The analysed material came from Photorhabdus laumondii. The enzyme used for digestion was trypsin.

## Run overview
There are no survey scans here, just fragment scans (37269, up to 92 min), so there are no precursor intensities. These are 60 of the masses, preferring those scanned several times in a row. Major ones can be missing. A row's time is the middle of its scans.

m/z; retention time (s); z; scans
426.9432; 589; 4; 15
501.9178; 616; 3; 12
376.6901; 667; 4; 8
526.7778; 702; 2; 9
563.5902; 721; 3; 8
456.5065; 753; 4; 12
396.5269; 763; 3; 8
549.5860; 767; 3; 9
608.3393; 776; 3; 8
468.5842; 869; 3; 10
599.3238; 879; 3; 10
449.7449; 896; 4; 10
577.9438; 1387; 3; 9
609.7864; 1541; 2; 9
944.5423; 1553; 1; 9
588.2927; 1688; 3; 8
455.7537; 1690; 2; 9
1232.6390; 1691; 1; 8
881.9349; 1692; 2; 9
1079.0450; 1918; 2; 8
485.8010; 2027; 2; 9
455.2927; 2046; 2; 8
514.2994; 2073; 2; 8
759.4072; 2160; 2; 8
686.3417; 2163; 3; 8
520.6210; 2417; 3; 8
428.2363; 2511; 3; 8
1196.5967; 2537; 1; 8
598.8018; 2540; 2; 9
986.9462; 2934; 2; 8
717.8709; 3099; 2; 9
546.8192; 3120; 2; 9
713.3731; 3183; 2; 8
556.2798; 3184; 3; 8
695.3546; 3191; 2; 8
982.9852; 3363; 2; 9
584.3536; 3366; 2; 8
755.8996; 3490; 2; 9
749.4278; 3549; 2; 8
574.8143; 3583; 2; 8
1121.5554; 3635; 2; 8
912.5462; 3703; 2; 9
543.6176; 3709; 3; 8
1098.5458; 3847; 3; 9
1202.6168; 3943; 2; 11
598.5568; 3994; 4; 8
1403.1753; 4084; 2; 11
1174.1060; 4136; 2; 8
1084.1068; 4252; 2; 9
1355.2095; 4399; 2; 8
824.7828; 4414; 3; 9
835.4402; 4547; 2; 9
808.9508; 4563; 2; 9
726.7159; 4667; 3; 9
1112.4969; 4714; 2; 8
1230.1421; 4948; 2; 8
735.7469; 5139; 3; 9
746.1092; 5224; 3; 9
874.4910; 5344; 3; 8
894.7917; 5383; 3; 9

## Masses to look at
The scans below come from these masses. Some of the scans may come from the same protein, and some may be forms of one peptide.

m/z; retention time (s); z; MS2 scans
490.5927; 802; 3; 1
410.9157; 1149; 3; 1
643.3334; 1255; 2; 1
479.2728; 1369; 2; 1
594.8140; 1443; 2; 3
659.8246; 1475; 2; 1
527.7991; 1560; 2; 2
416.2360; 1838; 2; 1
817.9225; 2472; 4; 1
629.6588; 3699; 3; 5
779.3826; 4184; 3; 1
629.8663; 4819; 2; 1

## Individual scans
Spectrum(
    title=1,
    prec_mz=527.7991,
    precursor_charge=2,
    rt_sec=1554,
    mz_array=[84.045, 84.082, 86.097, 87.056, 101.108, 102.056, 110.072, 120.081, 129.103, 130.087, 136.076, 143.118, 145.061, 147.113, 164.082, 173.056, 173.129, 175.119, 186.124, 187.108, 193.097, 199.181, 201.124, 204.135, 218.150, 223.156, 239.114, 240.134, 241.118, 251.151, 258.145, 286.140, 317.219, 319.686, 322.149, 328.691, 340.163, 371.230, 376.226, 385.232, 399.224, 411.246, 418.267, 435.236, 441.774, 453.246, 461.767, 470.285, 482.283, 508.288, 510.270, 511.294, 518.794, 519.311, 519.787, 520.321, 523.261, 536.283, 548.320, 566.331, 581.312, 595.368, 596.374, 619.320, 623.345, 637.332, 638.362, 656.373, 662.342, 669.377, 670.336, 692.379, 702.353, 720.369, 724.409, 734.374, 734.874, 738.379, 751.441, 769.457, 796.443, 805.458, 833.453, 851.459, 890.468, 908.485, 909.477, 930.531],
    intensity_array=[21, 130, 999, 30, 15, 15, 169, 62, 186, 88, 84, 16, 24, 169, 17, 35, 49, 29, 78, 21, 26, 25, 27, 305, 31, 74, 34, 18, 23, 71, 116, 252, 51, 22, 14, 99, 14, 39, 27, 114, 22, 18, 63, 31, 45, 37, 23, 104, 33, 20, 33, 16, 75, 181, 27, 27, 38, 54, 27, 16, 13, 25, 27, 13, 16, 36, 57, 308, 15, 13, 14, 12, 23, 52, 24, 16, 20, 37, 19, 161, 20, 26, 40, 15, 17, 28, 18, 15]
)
Rank 1: no reliable match

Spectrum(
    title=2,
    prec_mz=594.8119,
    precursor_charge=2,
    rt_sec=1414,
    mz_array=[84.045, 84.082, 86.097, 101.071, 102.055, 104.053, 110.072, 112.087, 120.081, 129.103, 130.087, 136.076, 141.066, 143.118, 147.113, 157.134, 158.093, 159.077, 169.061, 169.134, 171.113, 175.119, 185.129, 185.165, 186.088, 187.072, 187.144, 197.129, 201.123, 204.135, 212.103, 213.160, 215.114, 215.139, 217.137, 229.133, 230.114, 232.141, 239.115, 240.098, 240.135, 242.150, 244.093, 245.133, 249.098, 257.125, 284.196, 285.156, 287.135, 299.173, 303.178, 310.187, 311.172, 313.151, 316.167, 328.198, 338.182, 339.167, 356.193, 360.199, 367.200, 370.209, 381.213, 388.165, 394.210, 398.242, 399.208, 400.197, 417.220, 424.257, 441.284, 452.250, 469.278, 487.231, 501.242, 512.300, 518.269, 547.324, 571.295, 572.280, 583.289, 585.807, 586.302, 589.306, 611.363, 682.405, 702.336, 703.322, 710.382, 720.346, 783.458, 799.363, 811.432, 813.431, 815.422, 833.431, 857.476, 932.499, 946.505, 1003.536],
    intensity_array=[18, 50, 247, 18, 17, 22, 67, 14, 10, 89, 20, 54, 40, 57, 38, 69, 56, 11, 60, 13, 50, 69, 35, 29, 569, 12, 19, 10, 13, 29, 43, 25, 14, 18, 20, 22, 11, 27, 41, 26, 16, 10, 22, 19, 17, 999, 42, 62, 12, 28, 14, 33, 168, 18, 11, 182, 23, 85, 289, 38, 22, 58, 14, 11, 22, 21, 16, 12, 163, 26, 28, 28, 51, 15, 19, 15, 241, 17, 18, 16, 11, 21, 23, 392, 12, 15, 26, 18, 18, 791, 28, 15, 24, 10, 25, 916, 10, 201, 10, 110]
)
Rank 1: ANAVIMATGGAGR (99%)
What each peak is: 175.119 is y1, 232.141 is y2, 303.178 is y3, 360.199 is y4, 417.220 is y5, 518.269 is y6, 589.306 is y7, 720.346 is y8, 833.431 is y9, 932.499 is y10, 1003.536 is y11, 186.088 is b2, 257.125 is b3, 356.193 is b4, 469.278 is b5, 215.114 is y2-NH3, 400.197 is y5-NH3, 501.242 is y6-NH3, 571.295 is y7-H2O, 572.280 is y7-NH3, 702.336 is y8-H2O, 703.322 is y8-NH3, 815.422 is y9-H2O, 169.061 is b2-NH3, 239.115 is b3-H2O, 240.098 is b3-NH3, 338.182 is b4-H2O, 339.167 is b4-NH3, 452.250 is b5-NH3, 583.289 is b6-NH3, 158.093 is a2, 328.198 is a4, 441.284 is a5, 585.807 is precursor-H2O++, 586.302 is precursor-NH3++, 141.066 is internal TG-H2O, 143.118 is internal AV-CO, 159.077 is internal TG, 171.113 is internal AV, 185.165 is internal VI-CO, 212.103 is internal ATG-H2O, 213.160 is internal VI, 217.137 is internal IM-CO, 230.114 is internal ATG, 245.133 is internal IM, 284.196 is internal AVI, 285.156 is internal NAV, 287.135 is internal ATGG, 316.167 is internal IMA, 398.242 is internal NAVI, 86.097 is immonium L/I, 104.053 is immonium M, 112.087 is immonium R-NH3

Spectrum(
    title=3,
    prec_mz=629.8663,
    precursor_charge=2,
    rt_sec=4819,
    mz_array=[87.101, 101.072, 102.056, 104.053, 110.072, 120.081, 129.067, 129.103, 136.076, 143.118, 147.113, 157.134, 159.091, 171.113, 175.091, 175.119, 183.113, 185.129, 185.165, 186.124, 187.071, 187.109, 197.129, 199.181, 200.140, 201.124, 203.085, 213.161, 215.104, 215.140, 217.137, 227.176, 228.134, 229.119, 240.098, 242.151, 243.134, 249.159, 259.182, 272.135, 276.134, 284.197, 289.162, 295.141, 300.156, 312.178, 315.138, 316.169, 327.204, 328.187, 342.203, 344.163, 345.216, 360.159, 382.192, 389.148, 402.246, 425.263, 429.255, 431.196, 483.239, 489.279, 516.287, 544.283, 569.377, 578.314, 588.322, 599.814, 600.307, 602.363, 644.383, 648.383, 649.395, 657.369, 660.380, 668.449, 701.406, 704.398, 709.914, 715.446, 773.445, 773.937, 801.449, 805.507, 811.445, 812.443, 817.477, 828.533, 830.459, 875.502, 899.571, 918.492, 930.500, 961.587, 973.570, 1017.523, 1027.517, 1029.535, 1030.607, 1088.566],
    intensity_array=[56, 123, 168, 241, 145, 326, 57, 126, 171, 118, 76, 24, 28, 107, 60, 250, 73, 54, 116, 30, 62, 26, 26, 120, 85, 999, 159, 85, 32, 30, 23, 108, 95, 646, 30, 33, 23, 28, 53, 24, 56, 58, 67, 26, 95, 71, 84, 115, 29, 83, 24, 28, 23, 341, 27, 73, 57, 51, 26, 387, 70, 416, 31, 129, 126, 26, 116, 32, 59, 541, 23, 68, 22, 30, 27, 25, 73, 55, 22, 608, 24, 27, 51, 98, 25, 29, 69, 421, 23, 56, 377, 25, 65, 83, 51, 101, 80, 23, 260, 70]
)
Rank 1: DIMALLLSLNR (99%)
What each peak is: 175.119 is y1, 289.162 is y2, 402.246 is y3, 489.279 is y4, 602.363 is y5, 715.446 is y6, 828.533 is y7, 899.571 is y8, 1030.607 is y9, 229.119 is b2, 360.159 is b3, 431.196 is b4, 544.283 is b5, 657.369 is b6, 272.135 is y2-NH3, 201.124 is a2, 516.287 is a5, 157.134 is internal AL-CO, 175.091 is internal MA-CO, 185.129 is internal AL, 199.181 is internal LL-CO, 200.140 is internal LN-CO, 203.085 is internal MA, 227.176 is internal LL, 228.134 is internal LN, 316.169 is internal IMA, 429.255 is internal IMAL, 104.053 is immonium M
Likely co-fragmented peptide: C(cam)DLIADGIIGAVEEVGVHVPVVVR, charge 4, m/z 629.84; its peaks: 389.148 is b3, 569.377 is y5, 668.449 is y6, 805.507 is y7, 961.587 is y9

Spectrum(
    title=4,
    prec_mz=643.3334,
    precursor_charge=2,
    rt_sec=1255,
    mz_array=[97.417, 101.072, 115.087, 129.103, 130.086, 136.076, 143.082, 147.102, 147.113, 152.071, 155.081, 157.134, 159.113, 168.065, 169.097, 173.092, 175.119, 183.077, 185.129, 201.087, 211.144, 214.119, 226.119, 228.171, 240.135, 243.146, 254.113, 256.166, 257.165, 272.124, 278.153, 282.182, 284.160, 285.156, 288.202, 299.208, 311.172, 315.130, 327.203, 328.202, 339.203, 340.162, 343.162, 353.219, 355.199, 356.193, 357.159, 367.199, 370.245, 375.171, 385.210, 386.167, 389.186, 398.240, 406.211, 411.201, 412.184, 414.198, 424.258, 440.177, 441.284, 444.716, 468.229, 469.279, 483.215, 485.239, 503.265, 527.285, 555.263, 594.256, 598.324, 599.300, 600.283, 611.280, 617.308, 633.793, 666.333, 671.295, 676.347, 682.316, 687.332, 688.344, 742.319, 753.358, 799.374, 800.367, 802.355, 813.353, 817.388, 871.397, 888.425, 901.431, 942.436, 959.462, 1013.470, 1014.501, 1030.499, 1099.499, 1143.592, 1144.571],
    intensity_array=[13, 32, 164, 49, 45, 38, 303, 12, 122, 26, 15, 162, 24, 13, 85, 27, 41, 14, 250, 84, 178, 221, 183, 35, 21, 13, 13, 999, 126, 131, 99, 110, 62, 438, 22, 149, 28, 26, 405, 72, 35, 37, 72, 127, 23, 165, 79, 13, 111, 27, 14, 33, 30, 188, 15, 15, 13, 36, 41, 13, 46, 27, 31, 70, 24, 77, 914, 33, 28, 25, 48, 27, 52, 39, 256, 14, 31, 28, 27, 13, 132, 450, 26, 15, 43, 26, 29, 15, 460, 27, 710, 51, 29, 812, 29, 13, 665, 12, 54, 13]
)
Rank 1: AAIAAAEANPQMK (99%)
What each peak is: 147.113 is y1, 278.153 is y2, 406.211 is y3, 503.265 is y4, 617.308 is y5, 688.344 is y6, 817.388 is y7, 888.425 is y8, 444.716 is y8++, 959.462 is y9, 1030.499 is y10, 1143.592 is y11, 143.082 is b2, 256.166 is b3, 327.203 is b4, 398.240 is b5, 469.279 is b6, 598.324 is b7, 129.103 is y1-H2O, 130.086 is y1-NH3, 389.186 is y3-NH3, 600.283 is y5-NH3, 799.374 is y7-H2O, 800.367 is y7-NH3, 871.397 is y8-NH3, 942.436 is y9-NH3, 1013.470 is y10-NH3, 599.300 is y12-NH3++, 115.087 is a2, 228.171 is a3, 299.208 is a4, 370.245 is a5, 441.284 is a6, 157.134 is internal AI-CO, 185.129 is internal AI, 214.119 is internal AAA, 226.119 is internal PQ, 315.130 is internal EAN, 340.162 is internal NPQ, 343.162 is internal AAAE, 357.159 is internal PQM, 386.167 is internal AEAN, 411.201 is internal ANPQ, 412.184 is internal EANP, 101.072 is immonium Q, 257.165 is b3 13C, 328.202 is b4 13C
Likely co-fragmented peptide: EAAIVDPGGEAEK, charge 2, m/z 643.32; its peaks: 201.087 is b2, 272.124 is b3, 385.210 is b4, 687.332 is y7, 802.355 is y8, 901.431 is y9, 1014.501 is y10

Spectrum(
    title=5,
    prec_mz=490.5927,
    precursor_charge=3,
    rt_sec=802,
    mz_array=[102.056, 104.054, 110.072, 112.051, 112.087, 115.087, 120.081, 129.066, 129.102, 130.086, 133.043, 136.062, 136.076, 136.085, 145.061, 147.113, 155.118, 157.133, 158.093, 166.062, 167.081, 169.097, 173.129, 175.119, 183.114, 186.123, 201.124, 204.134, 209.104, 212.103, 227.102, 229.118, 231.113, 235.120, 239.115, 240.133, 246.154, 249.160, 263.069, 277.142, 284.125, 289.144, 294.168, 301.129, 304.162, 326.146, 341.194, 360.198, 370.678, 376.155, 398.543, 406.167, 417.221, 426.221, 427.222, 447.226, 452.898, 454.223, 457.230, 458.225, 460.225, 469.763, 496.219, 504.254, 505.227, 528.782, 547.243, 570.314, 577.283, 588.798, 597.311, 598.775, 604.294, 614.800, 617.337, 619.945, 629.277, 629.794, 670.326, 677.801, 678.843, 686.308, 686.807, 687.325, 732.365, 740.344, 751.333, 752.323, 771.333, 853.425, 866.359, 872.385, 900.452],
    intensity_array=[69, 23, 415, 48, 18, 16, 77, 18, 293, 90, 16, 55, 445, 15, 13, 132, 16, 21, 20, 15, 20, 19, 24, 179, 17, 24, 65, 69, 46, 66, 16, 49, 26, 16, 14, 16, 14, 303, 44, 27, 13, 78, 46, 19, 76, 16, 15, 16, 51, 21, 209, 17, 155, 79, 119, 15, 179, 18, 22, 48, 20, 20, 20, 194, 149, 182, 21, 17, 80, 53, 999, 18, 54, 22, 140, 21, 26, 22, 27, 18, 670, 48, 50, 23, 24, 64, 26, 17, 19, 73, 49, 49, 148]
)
Rank 1: IYHRPADLSGGQR (99%)
What each peak is: 175.119 is y1, 360.198 is y3, 417.221 is y4, 504.254 is y5, 617.337 is y6, 732.365 is y7, 900.452 is y9, 528.782 is y10++, 597.311 is y11++, 398.543 is y11+++, 678.843 is y12++, 452.898 is y12+++, 570.314 is b4, 853.425 is b7, 427.222 is b7++, 158.093 is y1-NH3, 588.798 is y11-NH3++, 670.326 is y12-NH3++, 249.160 is a2, 145.061 is internal SG, 169.097 is internal PA, 173.129 is internal LS-CO, 183.114 is internal LS-H2O, 201.124 is internal LS, 229.118 is internal DL, 284.125 is internal PAD, 294.168 is internal HR, 301.129 is internal YH, 457.230 is internal YHR, 110.072 is immonium H, 112.087 is immonium R-NH3, 136.076 is immonium Y

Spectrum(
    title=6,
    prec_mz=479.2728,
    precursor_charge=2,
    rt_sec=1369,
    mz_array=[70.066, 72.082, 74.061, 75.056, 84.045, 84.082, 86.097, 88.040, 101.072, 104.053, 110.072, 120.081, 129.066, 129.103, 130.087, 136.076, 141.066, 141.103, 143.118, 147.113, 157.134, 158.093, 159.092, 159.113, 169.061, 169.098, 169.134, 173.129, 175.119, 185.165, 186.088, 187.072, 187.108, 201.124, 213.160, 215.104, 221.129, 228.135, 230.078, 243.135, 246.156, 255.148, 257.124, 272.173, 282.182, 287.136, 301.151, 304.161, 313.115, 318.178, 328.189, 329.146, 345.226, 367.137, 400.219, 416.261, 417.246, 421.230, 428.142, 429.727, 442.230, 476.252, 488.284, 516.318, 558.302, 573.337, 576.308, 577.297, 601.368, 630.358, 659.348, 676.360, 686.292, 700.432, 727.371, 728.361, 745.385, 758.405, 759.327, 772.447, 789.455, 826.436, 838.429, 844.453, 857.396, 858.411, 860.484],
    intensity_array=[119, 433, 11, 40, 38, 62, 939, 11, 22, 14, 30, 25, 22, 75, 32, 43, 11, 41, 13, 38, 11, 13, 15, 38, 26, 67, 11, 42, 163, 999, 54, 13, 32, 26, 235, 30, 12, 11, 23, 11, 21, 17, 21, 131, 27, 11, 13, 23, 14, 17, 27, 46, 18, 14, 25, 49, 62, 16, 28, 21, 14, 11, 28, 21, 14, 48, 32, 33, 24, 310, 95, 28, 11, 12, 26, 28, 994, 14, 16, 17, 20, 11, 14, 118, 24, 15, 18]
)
Rank 1: LVDGGVIER (99%)
What each peak is: 175.119 is y1, 304.161 is y2, 417.246 is y3, 516.318 is y4, 573.337 is y5, 630.358 is y6, 745.385 is y7, 844.453 is y8, 213.160 is b2, 328.189 is b3, 442.230 is b5, 158.093 is y1-NH3, 287.136 is y2-NH3, 400.219 is y3-NH3, 727.371 is y7-H2O, 728.361 is y7-NH3, 826.436 is y8-H2O, 185.165 is a2, 187.108 is internal VD-CO, 215.104 is internal VD, 230.078 is internal DGG, 243.135 is internal IE, 329.146 is internal VDGG, 72.082 is immonium V, 84.045 is immonium E-H2O, 86.097 is immonium L/I, 88.040 is immonium D

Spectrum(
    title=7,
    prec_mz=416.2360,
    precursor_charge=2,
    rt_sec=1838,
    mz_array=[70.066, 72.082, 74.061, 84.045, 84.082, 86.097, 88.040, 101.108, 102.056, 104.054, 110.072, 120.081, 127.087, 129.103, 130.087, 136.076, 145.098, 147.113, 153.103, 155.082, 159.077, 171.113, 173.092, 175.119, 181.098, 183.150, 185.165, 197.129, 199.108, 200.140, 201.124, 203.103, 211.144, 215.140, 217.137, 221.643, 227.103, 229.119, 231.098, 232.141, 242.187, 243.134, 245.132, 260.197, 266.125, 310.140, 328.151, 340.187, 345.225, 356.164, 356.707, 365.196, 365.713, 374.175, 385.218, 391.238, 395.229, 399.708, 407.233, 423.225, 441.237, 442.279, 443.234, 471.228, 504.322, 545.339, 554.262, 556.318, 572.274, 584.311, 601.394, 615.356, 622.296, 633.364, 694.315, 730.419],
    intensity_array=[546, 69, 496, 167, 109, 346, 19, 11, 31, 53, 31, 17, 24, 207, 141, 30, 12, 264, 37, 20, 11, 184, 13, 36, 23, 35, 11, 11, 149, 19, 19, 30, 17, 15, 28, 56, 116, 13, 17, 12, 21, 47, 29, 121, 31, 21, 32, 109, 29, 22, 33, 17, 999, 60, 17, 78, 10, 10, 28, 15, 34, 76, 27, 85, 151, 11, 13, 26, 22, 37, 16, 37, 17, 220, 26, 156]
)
Rank 1: TPELMLK (99%)
What each peak is: 147.113 is y1, 260.197 is y2, 391.238 is y3, 504.322 is y4, 633.364 is y5, 730.419 is y6, 365.713 is y6++, 199.108 is b2, 328.151 is b3, 441.237 is b4, 572.274 is b5, 129.103 is y1-H2O, 130.087 is y1-NH3, 242.187 is y2-H2O, 615.356 is y5-H2O, 356.707 is y6-H2O++, 181.098 is b2-H2O, 310.140 is b3-H2O, 423.225 is b4-H2O, 554.262 is b5-H2O, 74.061 is a1, 171.113 is a2, 407.233 is precursor-H2O++, 215.140 is internal EL-CO, 217.137 is internal LM-CO, 227.103 is internal PE, 243.134 is internal EL, 245.132 is internal LM, 340.187 is internal PEL, 356.164 is internal ELM-H2O, 374.175 is internal ELM, 471.228 is internal PELM, 584.311 is internal PELML, 70.066 is immonium P, 84.045 is immonium E-H2O, 84.082 is immonium K-NH3, 86.097 is immonium L/I, 101.108 is immonium K, 102.056 is immonium E, 104.054 is immonium M

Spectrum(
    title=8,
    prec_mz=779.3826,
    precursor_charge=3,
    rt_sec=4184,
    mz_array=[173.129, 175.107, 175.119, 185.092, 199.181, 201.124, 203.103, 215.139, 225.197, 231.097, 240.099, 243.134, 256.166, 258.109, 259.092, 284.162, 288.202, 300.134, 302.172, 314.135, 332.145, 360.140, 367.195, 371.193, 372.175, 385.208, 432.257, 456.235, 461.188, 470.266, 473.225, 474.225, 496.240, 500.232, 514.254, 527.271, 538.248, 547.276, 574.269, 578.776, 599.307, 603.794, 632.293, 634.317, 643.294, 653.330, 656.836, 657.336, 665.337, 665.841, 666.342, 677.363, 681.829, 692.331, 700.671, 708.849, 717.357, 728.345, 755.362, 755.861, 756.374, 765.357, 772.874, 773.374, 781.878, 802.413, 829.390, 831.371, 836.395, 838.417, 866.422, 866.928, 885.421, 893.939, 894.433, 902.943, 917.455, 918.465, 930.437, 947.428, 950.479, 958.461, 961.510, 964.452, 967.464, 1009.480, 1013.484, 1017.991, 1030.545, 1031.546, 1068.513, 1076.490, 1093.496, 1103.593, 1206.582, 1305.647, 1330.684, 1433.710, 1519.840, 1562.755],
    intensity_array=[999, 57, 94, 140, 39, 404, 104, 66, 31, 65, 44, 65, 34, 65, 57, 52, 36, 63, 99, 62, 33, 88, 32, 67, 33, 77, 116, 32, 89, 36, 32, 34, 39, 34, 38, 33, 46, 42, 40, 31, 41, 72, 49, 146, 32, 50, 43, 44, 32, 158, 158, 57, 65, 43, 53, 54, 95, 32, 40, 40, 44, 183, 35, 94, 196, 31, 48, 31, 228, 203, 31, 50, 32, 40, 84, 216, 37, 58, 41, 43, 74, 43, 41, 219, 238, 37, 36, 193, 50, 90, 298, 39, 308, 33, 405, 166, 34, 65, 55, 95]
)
Rank 1: SLTTEEIEQVLEQAMSDKER (99%)
What each peak is: 175.119 is y1, 432.257 is y3, 634.317 is y5, 765.357 is y6, 836.395 is y7, 964.452 is y8, 1093.496 is y9, 1206.582 is y10, 603.794 is y10++, 1305.647 is y11, 653.330 is y11++, 1433.710 is y12, 717.357 is y12++, 1562.755 is y13, 781.878 is y13++, 838.417 is y14++, 902.943 is y15++, 967.464 is y16++, 1017.991 is y17++, 1068.513 is y18++, 201.124 is b2, 302.172 is b3, 947.428 is y8-NH3, 538.248 is y9-H2O++, 708.849 is y12-NH3++, 772.874 is y13-H2O++, 893.939 is y15-H2O++, 894.433 is y15-NH3++, 958.461 is y16-H2O++, 1009.480 is y17-NH3++, 284.162 is b3-H2O, 385.208 is b4-H2O, 514.254 is b5-H2O, 643.294 is b6-H2O, 756.374 is b7-H2O, 885.421 is b8-H2O, 1013.484 is b9-H2O, 173.129 is a2, 773.374 is precursor-H2O+++, 175.107 is internal TT-CO, 185.092 is internal TT-H2O, 203.103 is internal TT, 215.139 is internal LT, 231.097 is internal TE, 240.099 is internal EQ-H2O, 243.134 is internal EI, 258.109 is internal EQ, 259.092 is internal EE, 314.135 is internal TTE-H2O, 332.145 is internal TTE, 360.140 is internal TEE, 371.193 is internal IEQ, 372.175 is internal EEI, 461.188 is internal TTEE, 470.266 is internal IEQV, 473.225 is internal TEEI, 500.232 is internal EIEQ

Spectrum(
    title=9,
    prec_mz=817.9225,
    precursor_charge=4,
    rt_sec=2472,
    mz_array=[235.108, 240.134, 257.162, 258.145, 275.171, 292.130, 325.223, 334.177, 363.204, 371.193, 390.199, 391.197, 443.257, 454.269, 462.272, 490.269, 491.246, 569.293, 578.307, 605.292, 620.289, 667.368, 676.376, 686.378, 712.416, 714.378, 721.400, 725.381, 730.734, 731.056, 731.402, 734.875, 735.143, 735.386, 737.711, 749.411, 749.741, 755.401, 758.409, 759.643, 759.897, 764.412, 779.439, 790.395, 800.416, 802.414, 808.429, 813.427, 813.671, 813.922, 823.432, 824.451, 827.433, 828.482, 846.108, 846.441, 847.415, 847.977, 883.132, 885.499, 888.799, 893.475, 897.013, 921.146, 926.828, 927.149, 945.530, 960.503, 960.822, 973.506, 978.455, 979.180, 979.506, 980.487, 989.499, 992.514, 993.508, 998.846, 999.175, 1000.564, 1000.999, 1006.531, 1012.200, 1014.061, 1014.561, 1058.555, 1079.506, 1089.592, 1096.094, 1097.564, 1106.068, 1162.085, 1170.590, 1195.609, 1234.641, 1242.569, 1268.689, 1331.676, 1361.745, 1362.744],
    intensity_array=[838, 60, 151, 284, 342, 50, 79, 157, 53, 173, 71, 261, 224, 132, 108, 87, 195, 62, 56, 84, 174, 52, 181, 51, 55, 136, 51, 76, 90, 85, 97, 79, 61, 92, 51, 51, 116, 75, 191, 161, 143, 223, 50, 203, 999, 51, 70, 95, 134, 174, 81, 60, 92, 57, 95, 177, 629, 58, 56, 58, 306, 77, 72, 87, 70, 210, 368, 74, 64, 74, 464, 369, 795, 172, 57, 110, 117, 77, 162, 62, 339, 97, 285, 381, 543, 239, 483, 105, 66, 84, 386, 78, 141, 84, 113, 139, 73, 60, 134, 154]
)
Rank 1: AYVGVDPVKEPIPVRPTAHYTMGGIETDQK (99%)
What each peak is: 275.171 is y2, 390.199 is y3, 491.246 is y4, 620.289 is y5, 790.395 is y7, 847.415 is y8, 978.455 is y9, 1079.506 is y10, 1242.569 is y11, 1000.999 is y18++, 1106.068 is y20++, 737.711 is y20+++, 1170.590 is y21++, 1234.641 is y22++, 823.432 is y22+++, 888.799 is y24+++, 927.149 is y25+++, 979.180 is y27+++, 1012.200 is y28+++, 235.108 is b2, 334.177 is b3, 391.197 is b4, 490.269 is b5, 605.292 is b6, 1058.555 is b10, 578.307 is b11++, 1268.689 is b12, 945.530 is b18++, 1014.061 is b19++, 676.376 is b19+++, 730.734 is b20+++, 764.412 is b21+++, 846.108 is b24+++, 960.503 is b27+++, 998.846 is b28+++, 257.162 is y2-H2O, 258.145 is y2-NH3, 1097.564 is y20-NH3++, 1162.085 is y21-NH3++, 363.204 is a4, 462.272 is a5, 813.427 is precursor-H2O++++, 813.671 is precursor-NH3++++, 325.223 is internal PVK, 371.193 is internal VGVD, 454.269 is internal PVKE, 813.922 is precursor-NH3++++ 13C, 846.441 is b24+++ 13C, 960.822 is b27+++ 13C, 979.506 is y27+++ 13C, 999.175 is b28+++ 13C, 1014.561 is b19++ 13C

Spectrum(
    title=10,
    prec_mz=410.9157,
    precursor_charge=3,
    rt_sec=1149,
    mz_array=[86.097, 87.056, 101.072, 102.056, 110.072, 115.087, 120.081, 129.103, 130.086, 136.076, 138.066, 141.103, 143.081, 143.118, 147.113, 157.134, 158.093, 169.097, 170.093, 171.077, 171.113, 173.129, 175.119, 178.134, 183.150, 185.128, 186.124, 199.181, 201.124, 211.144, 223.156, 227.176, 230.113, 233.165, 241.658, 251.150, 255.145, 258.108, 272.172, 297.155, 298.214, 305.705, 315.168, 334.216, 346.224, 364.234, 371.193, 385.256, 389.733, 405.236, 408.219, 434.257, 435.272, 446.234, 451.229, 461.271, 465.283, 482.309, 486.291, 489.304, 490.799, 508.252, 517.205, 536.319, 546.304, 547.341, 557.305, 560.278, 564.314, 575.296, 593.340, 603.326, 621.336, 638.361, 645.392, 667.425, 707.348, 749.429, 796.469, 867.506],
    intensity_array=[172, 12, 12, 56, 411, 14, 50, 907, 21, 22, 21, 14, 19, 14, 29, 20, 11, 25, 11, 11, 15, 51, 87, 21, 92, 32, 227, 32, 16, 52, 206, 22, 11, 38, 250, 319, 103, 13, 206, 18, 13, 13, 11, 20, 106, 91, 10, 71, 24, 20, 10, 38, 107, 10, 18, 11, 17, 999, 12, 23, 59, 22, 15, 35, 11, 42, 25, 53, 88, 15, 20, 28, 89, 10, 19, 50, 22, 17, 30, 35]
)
Rank 1: HLLAEGKPLPR (99%)
What each peak is: 175.119 is y1, 272.172 is y2, 385.256 is y3, 482.309 is y4, 241.658 is y4++, 305.705 is y5++, 667.425 is y6, 334.216 is y6++, 796.469 is y7, 867.506 is y8, 434.257 is y8++, 490.799 is y9++, 547.341 is y10++, 251.150 is b2, 364.234 is b3, 435.272 is b4, 564.314 is b5, 621.336 is b6, 749.429 is b7, 158.093 is y1-NH3, 255.145 is y2-NH3, 465.283 is y4-NH3, 389.733 is y7-H2O++, 346.224 is b3-H2O, 546.304 is b5-H2O, 603.326 is b6-H2O, 223.156 is a2, 536.319 is a5, 593.340 is a6, 405.236 is precursor-NH3+++, 157.134 is internal LA-CO, 183.150 is internal PL-CO, 185.128 is internal LA, 186.124 is internal GK, 199.181 is internal LL-CO, 211.144 is internal PL, 227.176 is internal LL, 258.108 is internal AEG, 297.155 is internal EGK-H2O, 298.214 is internal LLA, 315.168 is internal EGK, 371.193 is internal LAEG, 86.097 is immonium L/I, 102.056 is immonium E, 110.072 is immonium H

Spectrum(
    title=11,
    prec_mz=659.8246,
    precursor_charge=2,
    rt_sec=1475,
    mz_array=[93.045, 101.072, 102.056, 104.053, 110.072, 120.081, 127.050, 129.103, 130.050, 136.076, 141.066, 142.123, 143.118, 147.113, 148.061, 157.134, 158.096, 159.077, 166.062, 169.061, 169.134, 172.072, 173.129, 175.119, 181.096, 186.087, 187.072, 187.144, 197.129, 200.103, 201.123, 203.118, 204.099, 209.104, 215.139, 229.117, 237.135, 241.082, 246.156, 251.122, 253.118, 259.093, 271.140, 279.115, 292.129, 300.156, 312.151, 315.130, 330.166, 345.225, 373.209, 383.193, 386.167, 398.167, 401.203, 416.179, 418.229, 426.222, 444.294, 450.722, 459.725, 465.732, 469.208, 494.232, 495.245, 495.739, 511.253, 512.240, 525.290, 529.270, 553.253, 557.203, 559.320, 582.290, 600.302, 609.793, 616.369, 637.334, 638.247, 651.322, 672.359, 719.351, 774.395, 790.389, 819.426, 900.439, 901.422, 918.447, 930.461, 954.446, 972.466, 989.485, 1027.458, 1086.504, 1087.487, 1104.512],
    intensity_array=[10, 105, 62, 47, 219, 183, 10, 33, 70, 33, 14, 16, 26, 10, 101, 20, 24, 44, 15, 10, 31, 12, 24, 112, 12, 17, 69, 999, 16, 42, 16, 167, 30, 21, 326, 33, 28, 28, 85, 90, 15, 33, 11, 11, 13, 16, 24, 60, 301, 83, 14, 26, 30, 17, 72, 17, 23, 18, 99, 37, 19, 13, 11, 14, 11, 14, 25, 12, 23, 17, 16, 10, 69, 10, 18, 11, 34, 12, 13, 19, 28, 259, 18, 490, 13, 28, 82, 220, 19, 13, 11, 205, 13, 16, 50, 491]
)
Rank 1: TLDAQAC(cam)DVVAR (99%)
What each peak is: 175.119 is y1, 246.156 is y2, 345.225 is y3, 444.294 is y4, 559.320 is y5, 719.351 is y6, 790.389 is y7, 918.447 is y8, 459.725 is y8++, 989.485 is y9, 495.245 is y9++, 1104.512 is y10, 215.139 is b2, 330.166 is b3, 401.203 is b4, 600.302 is b6, 900.439 is y8-H2O, 901.422 is y8-NH3, 450.722 is y8-H2O++, 972.466 is y9-NH3, 1086.504 is y10-H2O, 1087.487 is y10-NH3, 197.129 is b2-H2O, 383.193 is b4-H2O, 511.253 is b5-H2O, 512.240 is b5-NH3, 582.290 is b6-H2O, 187.144 is a2, 373.209 is a4, 159.077 is internal DA-CO, 187.072 is internal DA, 200.103 is internal AQ, 201.123 is internal LD-CO, 229.117 is internal LD, 271.140 is internal AQA, 300.156 is internal LDA, 315.130 is internal DAQ, 386.167 is internal DAQA, 101.072 is immonium Q

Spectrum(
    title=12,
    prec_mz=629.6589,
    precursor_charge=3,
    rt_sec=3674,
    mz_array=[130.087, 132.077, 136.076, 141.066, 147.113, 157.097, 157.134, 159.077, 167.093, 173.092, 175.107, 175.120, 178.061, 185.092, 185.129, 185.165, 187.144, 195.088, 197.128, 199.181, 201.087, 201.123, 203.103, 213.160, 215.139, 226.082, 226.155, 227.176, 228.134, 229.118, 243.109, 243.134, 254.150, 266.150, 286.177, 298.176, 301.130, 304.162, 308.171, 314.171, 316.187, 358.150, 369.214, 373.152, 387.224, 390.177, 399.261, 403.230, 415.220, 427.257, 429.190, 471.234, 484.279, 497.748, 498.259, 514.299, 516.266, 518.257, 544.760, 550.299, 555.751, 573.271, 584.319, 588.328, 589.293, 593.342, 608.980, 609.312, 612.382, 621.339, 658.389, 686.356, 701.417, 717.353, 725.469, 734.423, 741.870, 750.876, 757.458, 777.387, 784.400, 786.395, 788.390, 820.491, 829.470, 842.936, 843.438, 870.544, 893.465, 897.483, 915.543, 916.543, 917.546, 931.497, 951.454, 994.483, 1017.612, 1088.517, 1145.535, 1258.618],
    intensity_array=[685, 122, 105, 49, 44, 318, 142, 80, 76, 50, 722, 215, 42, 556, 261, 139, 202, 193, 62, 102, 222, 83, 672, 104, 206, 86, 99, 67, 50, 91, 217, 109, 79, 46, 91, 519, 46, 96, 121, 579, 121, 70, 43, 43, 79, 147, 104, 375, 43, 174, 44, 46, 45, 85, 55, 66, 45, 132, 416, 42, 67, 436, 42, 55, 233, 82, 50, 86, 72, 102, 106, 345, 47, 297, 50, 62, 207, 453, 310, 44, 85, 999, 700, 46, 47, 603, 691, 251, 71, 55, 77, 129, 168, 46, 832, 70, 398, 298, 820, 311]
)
Rank 1: TTLAEIIGHYAQADVER (99%)
What each peak is: 175.120 is y1, 304.162 is y2, 403.230 is y3, 518.257 is y4, 589.293 is y5, 717.353 is y6, 788.390 is y7, 951.454 is y8, 1088.517 is y9, 544.760 is y9++, 1145.535 is y10, 573.271 is y10++, 1258.618 is y11, 686.356 is y12++, 750.876 is y13++, 786.395 is y14++, 842.936 is y15++, 893.465 is y16++, 203.103 is b2, 316.187 is b3, 387.224 is b4, 516.266 is b5, 550.299 is b10++, 741.870 is y13-H2O++, 777.387 is y14-H2O++, 185.092 is b2-H2O, 298.176 is b3-H2O, 369.214 is b4-H2O, 498.259 is b5-H2O, 175.107 is a2, 157.134 is internal LA-CO, 167.093 is internal GH-CO, 173.092 is internal AE-CO, 185.129 is internal LA, 187.144 is internal TL-CO, 195.088 is internal GH, 197.128 is internal TL-H2O, 199.181 is internal II-CO, 201.087 is internal AE, 201.123 is internal VE-CO, 215.139 is internal TL, 227.176 is internal II, 229.118 is internal VE, 243.134 is internal EI, 286.177 is internal TLA, 301.130 is internal HY, 308.171 is internal IGH, 314.171 is internal LAE, 358.150 is internal GHY, 415.220 is internal TLAE, 427.257 is internal LAEI, 429.190 is internal GHYA, 471.234 is internal IGHY, 136.076 is immonium Y, 843.438 is y15++ 13C

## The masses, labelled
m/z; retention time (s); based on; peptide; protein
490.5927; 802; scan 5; IYHRPADLSGGQR; ATP-binding cassette domain-containing protein (A0A6L9JIB9)
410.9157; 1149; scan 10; HLLAEGKPLPR; Replication-associated recombination protein A (A0A6L9JEJ0)
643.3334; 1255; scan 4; AAIAAAEANPQMK; frdA
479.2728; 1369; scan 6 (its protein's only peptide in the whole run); LVDGGVIER; Transcriptional regulator (A0A6L9JNP3) (rests on one peptide)
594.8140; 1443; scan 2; ANAVIMATGGAGR; frdA
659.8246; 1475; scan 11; TLDAQAC(cam)DVVAR; frdA
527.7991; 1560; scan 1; no label; -
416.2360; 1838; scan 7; TPELMLK; frdA
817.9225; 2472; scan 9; AYVGVDPVKEPIPVRPTAHYTMGGIETDQK; frdA
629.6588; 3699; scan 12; TTLAEIIGHYAQADVER; Replication-associated recombination protein A (A0A6L9JEJ0)
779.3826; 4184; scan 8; SLTTEEIEQVLEQAMSDKER; Replication-associated recombination protein A (A0A6L9JEJ0)
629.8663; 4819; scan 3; DIMALLLSLNR; ATP-binding cassette domain-containing protein (A0A6L9JIB9)

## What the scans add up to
- Scans 2, 4, 7, 9 and 11: 5 peptides of Fumarate reductase flavoprotein subunit (frdA, A0A6L9JST4). These scans cover residues 20-32, 186-198, 338-367, 425-436 and 469-475 of its 598 residues.
- Scans 3 and 5: 2 peptides of ATP-binding cassette domain-containing protein (GPY51_01850, A0A6L9JIB9). These scans cover residues 146-158 and 190-200 of its 242 residues.
- Scans 8, 10 and 12: 3 peptides of Replication-associated recombination protein A (GPY51_00385, A0A6L9JEJ0). These scans cover residues 33-43, 64-80 and 164-183 of its 447 residues.